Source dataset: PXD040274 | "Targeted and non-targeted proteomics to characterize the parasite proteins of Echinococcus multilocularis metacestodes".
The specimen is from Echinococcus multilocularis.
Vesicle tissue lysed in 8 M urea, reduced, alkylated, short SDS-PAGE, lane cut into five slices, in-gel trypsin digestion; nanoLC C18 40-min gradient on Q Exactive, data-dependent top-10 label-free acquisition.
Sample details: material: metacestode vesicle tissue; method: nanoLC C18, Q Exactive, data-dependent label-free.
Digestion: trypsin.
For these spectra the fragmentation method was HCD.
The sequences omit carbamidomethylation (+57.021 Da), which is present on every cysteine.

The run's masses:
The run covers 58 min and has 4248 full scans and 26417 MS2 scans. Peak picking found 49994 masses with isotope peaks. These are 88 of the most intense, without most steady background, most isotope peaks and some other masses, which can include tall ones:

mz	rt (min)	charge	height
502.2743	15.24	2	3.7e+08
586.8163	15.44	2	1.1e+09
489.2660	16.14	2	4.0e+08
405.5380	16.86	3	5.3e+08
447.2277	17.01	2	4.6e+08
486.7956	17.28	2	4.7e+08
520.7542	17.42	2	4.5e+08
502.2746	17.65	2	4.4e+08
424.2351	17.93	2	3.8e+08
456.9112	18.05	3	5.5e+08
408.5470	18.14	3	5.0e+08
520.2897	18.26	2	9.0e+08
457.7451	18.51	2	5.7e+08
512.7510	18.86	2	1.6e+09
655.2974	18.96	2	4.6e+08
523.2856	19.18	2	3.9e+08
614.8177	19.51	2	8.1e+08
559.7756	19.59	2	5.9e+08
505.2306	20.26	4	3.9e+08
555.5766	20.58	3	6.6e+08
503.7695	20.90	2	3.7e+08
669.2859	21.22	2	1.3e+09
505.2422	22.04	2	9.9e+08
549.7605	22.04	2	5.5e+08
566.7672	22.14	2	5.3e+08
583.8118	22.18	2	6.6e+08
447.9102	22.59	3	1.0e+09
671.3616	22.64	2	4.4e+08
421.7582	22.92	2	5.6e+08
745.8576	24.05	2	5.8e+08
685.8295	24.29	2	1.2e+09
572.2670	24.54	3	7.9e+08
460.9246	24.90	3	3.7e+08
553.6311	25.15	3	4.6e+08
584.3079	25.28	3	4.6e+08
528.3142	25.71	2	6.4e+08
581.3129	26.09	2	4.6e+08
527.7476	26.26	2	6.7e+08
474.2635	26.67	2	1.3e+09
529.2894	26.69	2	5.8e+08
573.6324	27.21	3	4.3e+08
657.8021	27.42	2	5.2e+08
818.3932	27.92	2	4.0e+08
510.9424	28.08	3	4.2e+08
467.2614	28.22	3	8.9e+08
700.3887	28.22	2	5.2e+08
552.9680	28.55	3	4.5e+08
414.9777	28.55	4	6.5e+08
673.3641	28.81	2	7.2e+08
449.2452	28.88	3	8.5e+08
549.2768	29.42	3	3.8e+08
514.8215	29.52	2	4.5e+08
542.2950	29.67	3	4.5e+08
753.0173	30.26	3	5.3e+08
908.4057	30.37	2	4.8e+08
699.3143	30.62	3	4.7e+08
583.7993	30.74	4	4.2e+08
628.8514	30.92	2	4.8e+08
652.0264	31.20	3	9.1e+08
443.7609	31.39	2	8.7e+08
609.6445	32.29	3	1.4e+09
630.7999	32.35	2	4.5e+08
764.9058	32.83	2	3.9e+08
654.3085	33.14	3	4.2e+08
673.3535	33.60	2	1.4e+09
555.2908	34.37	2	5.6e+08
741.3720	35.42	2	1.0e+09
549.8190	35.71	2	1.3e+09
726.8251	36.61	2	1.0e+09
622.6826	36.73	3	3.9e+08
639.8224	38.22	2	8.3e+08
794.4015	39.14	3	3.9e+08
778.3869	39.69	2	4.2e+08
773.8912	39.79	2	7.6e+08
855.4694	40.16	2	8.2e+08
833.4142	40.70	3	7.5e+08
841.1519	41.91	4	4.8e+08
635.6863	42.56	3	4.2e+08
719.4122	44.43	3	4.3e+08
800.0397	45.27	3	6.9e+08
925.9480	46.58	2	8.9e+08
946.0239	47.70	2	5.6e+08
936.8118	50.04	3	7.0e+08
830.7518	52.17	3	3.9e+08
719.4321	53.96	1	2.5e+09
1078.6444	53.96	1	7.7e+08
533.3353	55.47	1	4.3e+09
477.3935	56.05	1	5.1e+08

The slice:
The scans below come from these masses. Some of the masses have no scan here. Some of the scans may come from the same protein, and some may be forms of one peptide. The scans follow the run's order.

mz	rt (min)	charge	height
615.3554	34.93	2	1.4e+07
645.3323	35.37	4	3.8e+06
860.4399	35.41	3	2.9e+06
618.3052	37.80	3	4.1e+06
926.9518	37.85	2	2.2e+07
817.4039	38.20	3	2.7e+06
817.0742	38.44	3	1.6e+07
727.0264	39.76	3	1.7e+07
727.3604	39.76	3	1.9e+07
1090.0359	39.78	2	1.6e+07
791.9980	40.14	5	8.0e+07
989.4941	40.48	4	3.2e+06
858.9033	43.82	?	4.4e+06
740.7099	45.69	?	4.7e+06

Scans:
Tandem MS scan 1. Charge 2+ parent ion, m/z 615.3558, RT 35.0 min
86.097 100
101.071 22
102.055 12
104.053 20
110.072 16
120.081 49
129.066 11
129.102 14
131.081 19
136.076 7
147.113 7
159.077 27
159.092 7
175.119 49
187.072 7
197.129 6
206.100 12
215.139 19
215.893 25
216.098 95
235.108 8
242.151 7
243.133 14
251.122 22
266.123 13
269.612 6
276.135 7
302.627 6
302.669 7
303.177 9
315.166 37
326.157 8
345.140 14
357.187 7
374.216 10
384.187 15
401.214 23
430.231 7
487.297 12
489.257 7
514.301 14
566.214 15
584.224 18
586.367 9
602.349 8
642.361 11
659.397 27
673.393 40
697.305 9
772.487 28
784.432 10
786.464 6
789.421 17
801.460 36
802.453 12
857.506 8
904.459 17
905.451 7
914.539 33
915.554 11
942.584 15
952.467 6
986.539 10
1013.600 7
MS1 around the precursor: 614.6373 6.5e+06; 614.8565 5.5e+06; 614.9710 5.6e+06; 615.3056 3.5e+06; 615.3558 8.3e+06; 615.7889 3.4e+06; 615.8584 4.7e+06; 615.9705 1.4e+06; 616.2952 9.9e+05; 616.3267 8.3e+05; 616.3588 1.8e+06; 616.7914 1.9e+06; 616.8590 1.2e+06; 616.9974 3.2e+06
Annotated peaks:
* 175.12 = y1 +R
* 303.18 = y2 +Q
* 374.22 = y3 +A
* 487.30 = y4 +L
* 586.37 = y5 +V
* 673.39 = y6 +S
* 801.46 = y7 +Q
* 914.54 = y8 +L
* 1013.60 = y9 +V
* 216.10 = b2 +TN
* 315.17 = b3 +V
* 357.19 = y3-17
* 784.43 = y7-17
* 86.10 = imm L/I
* 101.07 = imm Q
Top hit: TNVLQSVLAQR picked at isotope +1
Match probability: 0.90
Not ruled out: SAEGIIGWLKR (0.05)
More than one peptide fits the precursor and some of the fragments.
Probable co-eluting peptide: HQCGTIQLDFQLPER [z=3] - b2 266.12, y3 401.21, y4 514.30, b5 584.22, y5 642.36, b6 697.31, y6 789.42

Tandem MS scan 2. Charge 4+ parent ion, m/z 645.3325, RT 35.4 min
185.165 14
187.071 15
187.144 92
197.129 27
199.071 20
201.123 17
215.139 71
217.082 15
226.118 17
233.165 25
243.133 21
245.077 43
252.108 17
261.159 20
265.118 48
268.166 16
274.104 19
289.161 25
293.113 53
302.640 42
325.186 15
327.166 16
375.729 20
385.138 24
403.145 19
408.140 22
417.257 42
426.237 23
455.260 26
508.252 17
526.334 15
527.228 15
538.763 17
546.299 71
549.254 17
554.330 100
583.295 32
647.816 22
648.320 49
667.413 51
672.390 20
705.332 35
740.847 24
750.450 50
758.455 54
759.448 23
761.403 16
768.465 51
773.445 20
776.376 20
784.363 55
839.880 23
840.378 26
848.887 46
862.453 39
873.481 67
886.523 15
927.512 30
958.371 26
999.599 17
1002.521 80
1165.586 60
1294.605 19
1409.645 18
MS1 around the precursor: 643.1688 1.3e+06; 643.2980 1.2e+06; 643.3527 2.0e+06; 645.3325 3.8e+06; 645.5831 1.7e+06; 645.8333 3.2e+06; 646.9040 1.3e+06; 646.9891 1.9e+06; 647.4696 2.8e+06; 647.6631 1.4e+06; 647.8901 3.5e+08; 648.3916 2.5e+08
Annotated peaks:
* 289.16 = y2 +NR
* 417.26 = y3 +K
* 546.30 = y4 +E
* 758.46 = y6 +IV
* 873.48 = y7 +D
* 1002.52 = y8 +E
* 1165.59 = y9 +Y
* 583.30 = y9^2
* 647.82 = y10^2 +E
* 1409.65 = y11 +D
* 705.33 = y11^2
* 740.85 = y12^2 +A
* 784.36 = y13^2 +S
* 848.89 = y14^2 +E
* 455.26 = b5
* 554.33 = b6 +V
* 667.41 = b7 +L
* 768.47 = b8 +T
* 839.88 = y14-18^2
* 840.38 = y14-17^2
* 750.45 = b8-18
* 375.73 = b8-18^2
* 526.33 = a6
* 187.07 = internal AD
* 187.14 = internal LT-28
* 197.13 = internal LT-18
* 199.07 = internal ES-18
* 215.14 = internal LT
* 217.08 = internal ES
* 226.12 = internal GPA
* 243.13 = internal IE
* 245.08 = internal DE
* 265.12 = internal EY-28
* 268.17 = internal PAV
* 274.10 = internal SAD
* 293.11 = internal EY
* 325.19 = internal GPAV
* 327.17 = internal TGPA
* 403.15 = internal ESAD
* 408.14 = internal DEY
* 648.32 = y10^2 M+1
Top hit: KTGPAVLTIESADEYEDIVEKNR picked at isotope +1
Match probability: 0.99
Source protein: Protein disulfide-isomerase (EmuJ_000094600, A0A087VY02)

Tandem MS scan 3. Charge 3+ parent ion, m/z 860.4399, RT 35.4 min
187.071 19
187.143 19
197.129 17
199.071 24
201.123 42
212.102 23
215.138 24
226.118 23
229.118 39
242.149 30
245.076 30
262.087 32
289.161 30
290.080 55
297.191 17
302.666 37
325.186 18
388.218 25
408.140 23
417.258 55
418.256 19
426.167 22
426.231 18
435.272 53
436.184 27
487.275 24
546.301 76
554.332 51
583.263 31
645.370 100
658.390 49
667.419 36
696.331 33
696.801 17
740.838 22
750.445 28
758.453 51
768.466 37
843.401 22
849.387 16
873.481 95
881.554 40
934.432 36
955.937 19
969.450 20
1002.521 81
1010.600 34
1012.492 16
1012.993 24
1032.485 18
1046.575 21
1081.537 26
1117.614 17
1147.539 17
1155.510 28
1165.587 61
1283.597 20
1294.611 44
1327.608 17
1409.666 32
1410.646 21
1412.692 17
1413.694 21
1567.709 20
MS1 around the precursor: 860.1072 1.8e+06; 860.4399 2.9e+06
Annotated peaks:
* 289.16 = y2 +NR
* 417.26 = y3 +K
* 546.30 = y4 +E
* 645.37 = y5 +V
* 758.45 = y6 +I
* 873.48 = y7 +D
* 1002.52 = y8 +E
* 1165.59 = y9 +Y
* 1294.61 = y10 +E
* 1409.67 = y11 +D
* 740.84 = y12^2 +A
* 1567.71 = y13 +S
* 955.94 = y16^2 +TIE
* 1012.49 = y17^2 +L
* 554.33 = b6
* 667.42 = b7 +L
* 768.47 = b8 +T
* 881.55 = b9 +I
* 1010.60 = b10 +E
* 696.33 = y11-18^2
* 750.45 = b8-18
* 187.07 = internal AD
* 187.14 = internal LT-28
* 197.13 = internal LT-18
* 201.12 = internal DI-28
* 215.14 = internal LT
* 226.12 = internal GPA
* 229.12 = internal DI
* 245.08 = internal DE
* 325.19 = internal GPAV
* 408.14 = internal DEY
* 1012.99 = y17^2 M+1
Top hit: KTGPAVLTIESADEYEDIVEKNR picked at isotope +2
Match probability: 0.99
Source protein: Protein disulfide-isomerase (EmuJ_000094600, A0A087VY02)

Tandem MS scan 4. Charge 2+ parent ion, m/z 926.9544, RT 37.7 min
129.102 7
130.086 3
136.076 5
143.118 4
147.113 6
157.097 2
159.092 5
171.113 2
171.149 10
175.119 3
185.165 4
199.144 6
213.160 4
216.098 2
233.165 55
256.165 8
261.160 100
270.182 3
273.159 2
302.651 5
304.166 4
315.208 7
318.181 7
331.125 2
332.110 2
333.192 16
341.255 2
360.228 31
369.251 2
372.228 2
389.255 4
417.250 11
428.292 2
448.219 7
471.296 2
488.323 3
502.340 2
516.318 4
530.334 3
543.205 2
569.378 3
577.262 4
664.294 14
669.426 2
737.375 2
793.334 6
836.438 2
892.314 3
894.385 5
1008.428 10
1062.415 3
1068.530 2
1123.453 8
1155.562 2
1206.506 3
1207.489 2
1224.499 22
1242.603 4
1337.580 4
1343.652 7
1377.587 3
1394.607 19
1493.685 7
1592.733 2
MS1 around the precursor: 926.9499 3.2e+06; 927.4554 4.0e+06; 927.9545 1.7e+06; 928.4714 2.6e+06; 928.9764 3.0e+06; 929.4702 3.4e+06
Annotated peaks:
* 147.11 = y1 +K
* 333.19 = y2 +W
* 448.22 = y3 +D
* 577.26 = y4 +E
* 664.29 = y5 +S
* 793.33 = y6 +E
* 894.39 = y7 +T
* 1008.43 = y8 +N
* 1123.45 = y9 +D
* 1224.50 = y10 +T
* 1337.58 = y11 +I
* 1394.61 = y12 +G
* 1493.69 = y13 +V
* 1592.73 = y14 +V
* 261.16 = b2 +FL
* 360.23 = b3 +V
* 516.32 = b5 +VG
* 129.10 = y1-18
* 130.09 = y1-17
* 1377.59 = y12-17
* 233.17 = a2
* 488.32 = a5
* 143.12 = internal GI-28
* 157.10 = internal VG
* 171.11 = internal GI
* 171.15 = internal VV-28
* 185.17 = internal LV-28
* 199.14 = internal VV
* 213.16 = internal LV
* 216.10 = internal NT
* 256.17 = internal VVG
* 270.18 = internal VGI
* 331.13 = internal TDN
* 332.11 = internal SED
* 369.25 = internal LVVG
* 159.09 = imm W
Top hit: FLVVGITDNTESEDWK
Match probability: 0.99
Source protein: Protein disulfide-isomerase (EmuJ_000094600, A0A087VY02)

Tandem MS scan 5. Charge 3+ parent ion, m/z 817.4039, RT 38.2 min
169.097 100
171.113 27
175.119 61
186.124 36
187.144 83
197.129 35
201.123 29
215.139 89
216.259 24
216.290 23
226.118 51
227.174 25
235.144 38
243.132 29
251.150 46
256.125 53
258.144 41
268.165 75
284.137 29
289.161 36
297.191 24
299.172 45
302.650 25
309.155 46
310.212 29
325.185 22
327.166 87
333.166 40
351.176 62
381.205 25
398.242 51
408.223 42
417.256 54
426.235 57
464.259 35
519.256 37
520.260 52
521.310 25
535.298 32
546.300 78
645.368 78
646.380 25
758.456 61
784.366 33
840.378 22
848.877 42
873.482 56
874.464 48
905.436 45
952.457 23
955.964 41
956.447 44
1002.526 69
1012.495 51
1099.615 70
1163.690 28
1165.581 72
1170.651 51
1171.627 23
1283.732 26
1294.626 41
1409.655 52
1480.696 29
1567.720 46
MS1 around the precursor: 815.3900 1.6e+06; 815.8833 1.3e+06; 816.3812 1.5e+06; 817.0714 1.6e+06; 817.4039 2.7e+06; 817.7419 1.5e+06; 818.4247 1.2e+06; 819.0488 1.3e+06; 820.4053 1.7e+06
Annotated peaks:
* 175.12 = y1 +R
* 289.16 = y2 +N
* 417.26 = y3 +K
* 546.30 = y4 +E
* 645.37 = y5 +V
* 758.46 = y6 +I
* 873.48 = y7 +D
* 1002.53 = y8 +E
* 1165.58 = y9 +Y
* 1294.63 = y10 +E
* 1409.66 = y11 +D
* 1480.70 = y12 +A
* 1567.72 = y13 +S
* 784.37 = y13^2
* 848.88 = y14^2 +E
* 905.44 = y15^2 +I
* 955.96 = y16^2 +T
* 1012.50 = y17^2 +L
* 256.13 = b3 +TGP
* 327.17 = b4 +A
* 426.24 = b5 +V
* 840.38 = y14-17^2
* 309.16 = b4-18
* 408.22 = b5-18
* 521.31 = b6-18
* 299.17 = a4
* 398.24 = a5
* 169.10 = internal PA
* 171.11 = internal AV
* 187.14 = internal LT-28
* 197.13 = internal LT-18
* 215.14 = internal LT
* 226.12 = internal GPA
* 243.13 = internal IE
* 258.14 = internal EK
* 268.17 = internal PAV
* 325.19 = internal GPAV
Top hit: TGPAVLTIESADEYEDIVEKNR picked at isotope +1
Match probability: 0.90
Source protein: Protein disulfide-isomerase (EmuJ_000094600, A0A087VY02)

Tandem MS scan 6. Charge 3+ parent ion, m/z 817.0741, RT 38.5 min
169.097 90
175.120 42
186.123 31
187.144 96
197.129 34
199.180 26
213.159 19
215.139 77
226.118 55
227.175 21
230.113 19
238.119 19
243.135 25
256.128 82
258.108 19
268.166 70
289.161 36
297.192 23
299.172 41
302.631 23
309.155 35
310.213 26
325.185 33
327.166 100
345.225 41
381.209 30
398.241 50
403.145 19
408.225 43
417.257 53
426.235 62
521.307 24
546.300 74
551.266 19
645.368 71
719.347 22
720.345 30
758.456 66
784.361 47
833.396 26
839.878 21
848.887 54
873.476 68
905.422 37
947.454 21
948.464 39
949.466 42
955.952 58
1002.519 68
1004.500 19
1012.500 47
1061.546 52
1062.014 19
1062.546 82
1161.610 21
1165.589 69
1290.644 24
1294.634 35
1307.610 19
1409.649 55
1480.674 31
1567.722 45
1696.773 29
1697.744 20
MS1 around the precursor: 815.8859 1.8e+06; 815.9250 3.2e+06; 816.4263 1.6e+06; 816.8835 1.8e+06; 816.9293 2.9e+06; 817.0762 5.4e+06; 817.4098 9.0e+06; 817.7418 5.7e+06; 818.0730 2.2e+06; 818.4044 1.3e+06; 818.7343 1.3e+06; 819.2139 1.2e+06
Annotated peaks:
* 175.12 = y1 +R
* 289.16 = y2 +N
* 417.26 = y3 +K
* 546.30 = y4 +E
* 645.37 = y5 +V
* 758.46 = y6 +I
* 873.48 = y7 +D
* 1002.52 = y8 +E
* 1165.59 = y9 +Y
* 1294.63 = y10 +E
* 1409.65 = y11 +D
* 1480.67 = y12 +A
* 1567.72 = y13 +S
* 784.36 = y13^2
* 1696.77 = y14 +E
* 848.89 = y14^2
* 905.42 = y15^2 +I
* 955.95 = y16^2 +T
* 1012.50 = y17^2 +L
* 1062.01 = y18^2 +V
* 256.13 = b3 +TGP
* 327.17 = b4 +A
* 426.24 = b5 +V
* 839.88 = y14-18^2
* 947.45 = y16-17^2
* 238.12 = b3-18
* 309.16 = b4-18
* 408.23 = b5-18
* 521.31 = b6-18
* 299.17 = a4
* 398.24 = a5
* 169.10 = internal PA
* 187.14 = internal LT-28
* 197.13 = internal LT-18
* 213.16 = internal VL
* 215.14 = internal LT
* 226.12 = internal GPA
* 243.14 = internal IE
* 268.17 = internal PAV
* 325.19 = internal GPAV
* 403.15 = internal ESAD
Top hit: TGPAVLTIESADEYEDIVEKNR
Match probability: 0.99
Source protein: Protein disulfide-isomerase (EmuJ_000094600, A0A087VY02)

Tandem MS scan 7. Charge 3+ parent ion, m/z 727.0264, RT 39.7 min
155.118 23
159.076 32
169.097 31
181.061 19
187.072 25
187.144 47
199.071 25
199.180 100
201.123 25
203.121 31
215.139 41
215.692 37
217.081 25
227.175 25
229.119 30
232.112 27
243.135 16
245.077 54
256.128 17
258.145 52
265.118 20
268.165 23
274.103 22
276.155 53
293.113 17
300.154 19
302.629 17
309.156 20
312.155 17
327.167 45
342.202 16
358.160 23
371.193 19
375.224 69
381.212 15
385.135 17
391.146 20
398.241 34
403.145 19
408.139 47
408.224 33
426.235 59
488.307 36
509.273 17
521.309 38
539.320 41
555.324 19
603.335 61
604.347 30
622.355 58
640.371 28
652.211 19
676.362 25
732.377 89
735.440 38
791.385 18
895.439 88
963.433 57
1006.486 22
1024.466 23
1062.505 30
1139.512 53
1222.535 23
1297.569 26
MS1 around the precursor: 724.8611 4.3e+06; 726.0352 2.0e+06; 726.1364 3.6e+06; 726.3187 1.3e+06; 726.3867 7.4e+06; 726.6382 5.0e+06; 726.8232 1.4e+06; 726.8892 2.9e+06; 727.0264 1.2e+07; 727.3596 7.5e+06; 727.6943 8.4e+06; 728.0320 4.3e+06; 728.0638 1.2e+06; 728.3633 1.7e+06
Relative to scan 6, the neutral mass is about 270.14 Da lighter. The peaks in common include that scan's b3, b4 and b5. Moved by the same mass: scan 6's y4 to 276.16 (y2 here), y5 to 375.22 (y3 here), y6 to 488.31 (y4 here), y7 to 603.34 (y5 here), y8 to 732.38 (y6 here).
Annotated peaks:
* 276.16 = y2 +EK
* 375.22 = y3 +V
* 488.31 = y4 +I
* 603.34 = y5 +D
* 732.38 = y6 +E
* 895.44 = y7 +Y
* 1139.51 = y9 +DE
* 1297.57 = y11 +SA
* 159.08 = b2 +TG
* 256.13 = b3 +P
* 327.17 = b4 +A
* 426.24 = b5 +V
* 539.32 = b6 +L
* 640.37 = b7 +T
* 258.15 = y2-18
* 309.16 = b4-18
* 408.22 = b5-18
* 521.31 = b6-18
* 622.36 = b7-18
* 735.44 = b8-18
* 398.24 = a5
* 169.10 = internal PA
* 187.07 = internal AD
* 187.14 = internal LT-28
* 199.07 = internal ES-18
* 201.12 = internal DI-28
* 215.14 = internal LT
* 217.08 = internal ES
* 229.12 = internal DI
* 243.14 = internal IE
* 245.08 = internal DE
* 265.12 = internal EY-28
* 268.17 = internal PAV
* 274.10 = internal SAD
* 293.11 = internal EY
* 342.20 = internal IVE
* 358.16 = internal EDI
* 403.15 = internal ESAD
* 408.14 = internal DEY
Top hit: TGPAVLTIESADEYEDIVEK
Match probability: 0.99
Source protein: Protein disulfide-isomerase (EmuJ_000094600, A0A087VY02)

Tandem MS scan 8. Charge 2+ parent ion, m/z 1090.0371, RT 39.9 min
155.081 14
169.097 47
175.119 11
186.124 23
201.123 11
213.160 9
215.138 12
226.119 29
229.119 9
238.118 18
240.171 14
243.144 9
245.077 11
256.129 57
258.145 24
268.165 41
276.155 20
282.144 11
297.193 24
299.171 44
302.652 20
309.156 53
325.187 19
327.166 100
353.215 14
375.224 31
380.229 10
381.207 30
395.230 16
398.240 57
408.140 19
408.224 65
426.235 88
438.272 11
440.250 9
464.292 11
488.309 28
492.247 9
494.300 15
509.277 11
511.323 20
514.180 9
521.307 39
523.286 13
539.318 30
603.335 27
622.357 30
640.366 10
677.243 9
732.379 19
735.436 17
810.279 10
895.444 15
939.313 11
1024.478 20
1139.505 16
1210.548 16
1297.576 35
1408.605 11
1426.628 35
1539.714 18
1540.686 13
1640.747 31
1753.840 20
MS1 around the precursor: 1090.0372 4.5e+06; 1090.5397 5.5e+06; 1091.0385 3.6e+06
The same neutral mass as scan 7, in a different charge state and at about the same time. Shared peaks include that scan's y2, y3, y4, y5, y6, y7, y9 and y11.
Annotated peaks:
* 276.16 = y2 +EK
* 375.22 = y3 +V
* 488.31 = y4 +I
* 603.34 = y5 +D
* 732.38 = y6 +E
* 895.44 = y7 +Y
* 1024.48 = y8 +E
* 1139.51 = y9 +D
* 1210.55 = y10 +A
* 1297.58 = y11 +S
* 1426.63 = y12 +E
* 1539.71 = y13 +I
* 1640.75 = y14 +T
* 1753.84 = y15 +L
* 256.13 = b3 +TGP
* 327.17 = b4 +A
* 426.24 = b5 +V
* 539.32 = b6 +L
* 640.37 = b7 +T
* 258.15 = y2-18
* 1408.61 = y12-18
* 238.12 = b3-18
* 309.16 = b4-18
* 408.22 = b5-18
* 521.31 = b6-18
* 622.36 = b7-18
* 735.44 = b8-18
* 299.17 = a4
* 398.24 = a5
* 511.32 = a6
* 155.08 = internal GP
* 169.10 = internal PA
* 201.12 = internal DI-28
* 213.16 = internal VL
* 215.14 = internal LT
* 226.12 = internal GPA
* 229.12 = internal DI
* 245.08 = internal DE
* 268.17 = internal PAV
* 325.19 = internal GPAV
* 408.14 = internal DEY
Top hit: TGPAVLTIESADEYEDIVEK
Match probability: 0.99
Source protein: Protein disulfide-isomerase (EmuJ_000094600, A0A087VY02)

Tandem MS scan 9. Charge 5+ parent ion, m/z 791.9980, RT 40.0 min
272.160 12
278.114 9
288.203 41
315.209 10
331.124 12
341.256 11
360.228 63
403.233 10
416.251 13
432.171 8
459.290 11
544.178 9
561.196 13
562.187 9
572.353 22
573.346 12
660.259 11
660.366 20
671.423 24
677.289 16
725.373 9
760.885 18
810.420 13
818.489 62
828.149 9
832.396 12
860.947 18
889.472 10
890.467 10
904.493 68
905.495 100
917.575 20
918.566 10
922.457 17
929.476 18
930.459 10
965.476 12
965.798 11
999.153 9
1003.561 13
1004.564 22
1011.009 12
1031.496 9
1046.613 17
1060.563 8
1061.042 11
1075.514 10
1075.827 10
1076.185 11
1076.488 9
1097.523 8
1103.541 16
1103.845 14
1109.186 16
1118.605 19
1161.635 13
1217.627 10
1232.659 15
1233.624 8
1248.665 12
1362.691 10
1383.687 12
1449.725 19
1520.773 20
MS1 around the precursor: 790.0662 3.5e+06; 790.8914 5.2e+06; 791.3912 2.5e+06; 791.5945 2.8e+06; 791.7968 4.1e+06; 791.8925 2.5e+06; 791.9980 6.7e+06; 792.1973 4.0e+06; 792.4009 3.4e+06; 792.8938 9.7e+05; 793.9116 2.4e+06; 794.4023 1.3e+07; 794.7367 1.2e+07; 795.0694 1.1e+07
Annotated peaks:
* 416.25 = y4
* 572.35 = y5 +R
* 671.42 = y6 +V
* 818.49 = y7 +F
* 1046.61 = y9 +EV
* 1161.64 = y10 +D
* 1248.67 = y11 +S
* 1362.69 = y12 +N
* 1449.73 = y13 +S
* 725.37 = y13^2
* 1520.77 = y14 +A
* 760.89 = y14^2
* 810.42 = y15^2 +V
* 860.95 = y16^2 +T
* 929.48 = y17^2 +H
* 1011.01 = y18^2 +Y
* 1217.63 = y21^2 +WKV
* 922.46 = y24^3 +SED
* 965.48 = y25^3 +E
* 999.15 = y26^3 +T
* 1075.51 = y28^3 +DN
* 1109.19 = y29^3 +T
* 360.23 = b3 +FLV
* 459.29 = b4 +V
* 1060.56 = b10
* 272.16 = internal GIT
* 331.12 = internal TDN
* 432.17 = internal TDNT
Top hit: FLVVGITDNTESEDWKVYHTVASNSDEVFVRPTAK picked at isotope +2
Match probability: 0.98
Source protein: Protein disulfide-isomerase (EmuJ_000094600, A0A087VY02)

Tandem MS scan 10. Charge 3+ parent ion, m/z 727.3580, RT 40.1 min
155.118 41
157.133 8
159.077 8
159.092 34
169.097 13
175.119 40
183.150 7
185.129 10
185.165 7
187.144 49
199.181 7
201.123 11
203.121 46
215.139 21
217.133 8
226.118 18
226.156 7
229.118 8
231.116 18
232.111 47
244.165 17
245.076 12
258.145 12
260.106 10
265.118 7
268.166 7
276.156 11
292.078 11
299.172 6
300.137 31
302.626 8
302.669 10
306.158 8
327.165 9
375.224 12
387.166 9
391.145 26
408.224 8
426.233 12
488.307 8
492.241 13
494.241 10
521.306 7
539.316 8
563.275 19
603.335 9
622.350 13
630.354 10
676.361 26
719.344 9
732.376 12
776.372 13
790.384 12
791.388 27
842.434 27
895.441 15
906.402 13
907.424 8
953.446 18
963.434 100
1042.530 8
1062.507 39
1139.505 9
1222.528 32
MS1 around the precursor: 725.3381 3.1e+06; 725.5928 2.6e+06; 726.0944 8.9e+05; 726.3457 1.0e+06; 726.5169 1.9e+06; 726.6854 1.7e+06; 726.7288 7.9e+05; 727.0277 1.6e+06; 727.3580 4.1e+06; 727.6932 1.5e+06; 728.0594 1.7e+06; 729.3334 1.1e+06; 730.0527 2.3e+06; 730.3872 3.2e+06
Annotated peaks:
* 276.16 = y2 +EK
* 375.22 = y3 +V
* 488.31 = y4 +I
* 603.34 = y5 +D
* 732.38 = y6 +E
* 895.44 = y7 +Y
* 1139.51 = y9 +DE
* 159.08 = b2 +TG
* 327.17 = b4 +PA
* 426.23 = b5 +V
* 539.32 = b6 +L
* 258.15 = y2-18
* 408.22 = b5-18
* 521.31 = b6-18
* 622.35 = b7-18
* 299.17 = a4
Top hit: TGPAVLTIESADEYEDIVEK picked at isotope +1
Match probability: 0.90
Source protein: Protein disulfide-isomerase (EmuJ_000094600, A0A087VY02)

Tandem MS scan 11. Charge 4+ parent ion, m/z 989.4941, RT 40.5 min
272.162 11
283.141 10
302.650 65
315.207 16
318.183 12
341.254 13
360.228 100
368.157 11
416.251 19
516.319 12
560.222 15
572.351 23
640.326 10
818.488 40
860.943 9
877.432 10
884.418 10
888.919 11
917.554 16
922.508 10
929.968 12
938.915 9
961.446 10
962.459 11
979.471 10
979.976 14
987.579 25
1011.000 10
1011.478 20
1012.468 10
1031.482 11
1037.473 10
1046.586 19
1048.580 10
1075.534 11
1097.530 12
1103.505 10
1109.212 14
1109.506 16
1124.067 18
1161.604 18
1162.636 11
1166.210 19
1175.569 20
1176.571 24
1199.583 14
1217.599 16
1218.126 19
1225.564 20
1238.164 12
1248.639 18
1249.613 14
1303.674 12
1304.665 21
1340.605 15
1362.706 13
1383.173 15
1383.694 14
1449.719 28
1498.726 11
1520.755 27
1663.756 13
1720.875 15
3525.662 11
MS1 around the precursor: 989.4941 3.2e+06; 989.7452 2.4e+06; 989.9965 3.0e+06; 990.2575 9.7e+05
Annotated peaks:
* 416.25 = y4
* 572.35 = y5 +R
* 818.49 = y7 +FV
* 917.55 = y8 +V
* 1046.59 = y9 +E
* 1161.60 = y10 +D
* 1248.64 = y11 +S
* 1362.71 = y12 +N
* 1449.72 = y13 +S
* 1520.76 = y14 +A
* 1720.88 = y16 +TV
* 860.94 = y16^2
* 1011.00 = y18^2 +YH
* 1383.17 = y24^2
* 1109.21 = y29^3
* 360.23 = b3 +FLV
* 516.32 = b5 +VG
* 1217.60 = b21^2
Top hit: FLVVGITDNTESEDWKVYHTVASNSDEVFVRPTAK picked at isotope +1
Match probability: 0.85
Source protein: Protein disulfide-isomerase (EmuJ_000094600, A0A087VY02)

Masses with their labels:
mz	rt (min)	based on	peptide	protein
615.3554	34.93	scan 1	TNVLQSVLAQR picked at isotope +1	-
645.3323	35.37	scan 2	KTGPAVLTIESADEYEDIVEKNR picked at isotope +1	Protein disulfide-isomerase (A0A087VY02)
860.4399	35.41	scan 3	KTGPAVLTIESADEYEDIVEKNR picked at isotope +2	Protein disulfide-isomerase (A0A087VY02)
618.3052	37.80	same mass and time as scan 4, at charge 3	FLVVGITDNTESEDWK	Protein disulfide-isomerase (A0A087VY02)
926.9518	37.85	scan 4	FLVVGITDNTESEDWK	Protein disulfide-isomerase (A0A087VY02)
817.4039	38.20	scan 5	TGPAVLTIESADEYEDIVEKNR picked at isotope +1	Protein disulfide-isomerase (A0A087VY02)
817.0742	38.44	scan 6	TGPAVLTIESADEYEDIVEKNR	Protein disulfide-isomerase (A0A087VY02)
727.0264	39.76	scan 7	TGPAVLTIESADEYEDIVEK	Protein disulfide-isomerase (A0A087VY02)
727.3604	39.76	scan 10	TGPAVLTIESADEYEDIVEK picked at isotope +1	Protein disulfide-isomerase (A0A087VY02)
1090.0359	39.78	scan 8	TGPAVLTIESADEYEDIVEK	Protein disulfide-isomerase (A0A087VY02)
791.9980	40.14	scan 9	FLVVGITDNTESEDWKVYHTVASNSDEVFVRPTAK picked at isotope +2	Protein disulfide-isomerase (A0A087VY02)
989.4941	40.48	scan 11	FLVVGITDNTESEDWKVYHTVASNSDEVFVRPTAK picked at isotope +1	Protein disulfide-isomerase (A0A087VY02)
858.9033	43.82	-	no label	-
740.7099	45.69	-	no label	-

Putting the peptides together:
- Scans 2, 3, 4, 5, 6, 7, 8, 9, 10 and 11: 5 peptides of Protein disulfide-isomerase (EmuJ_000094600, A0A087VY02). These scans cover residues 128-185 of its 530 residues.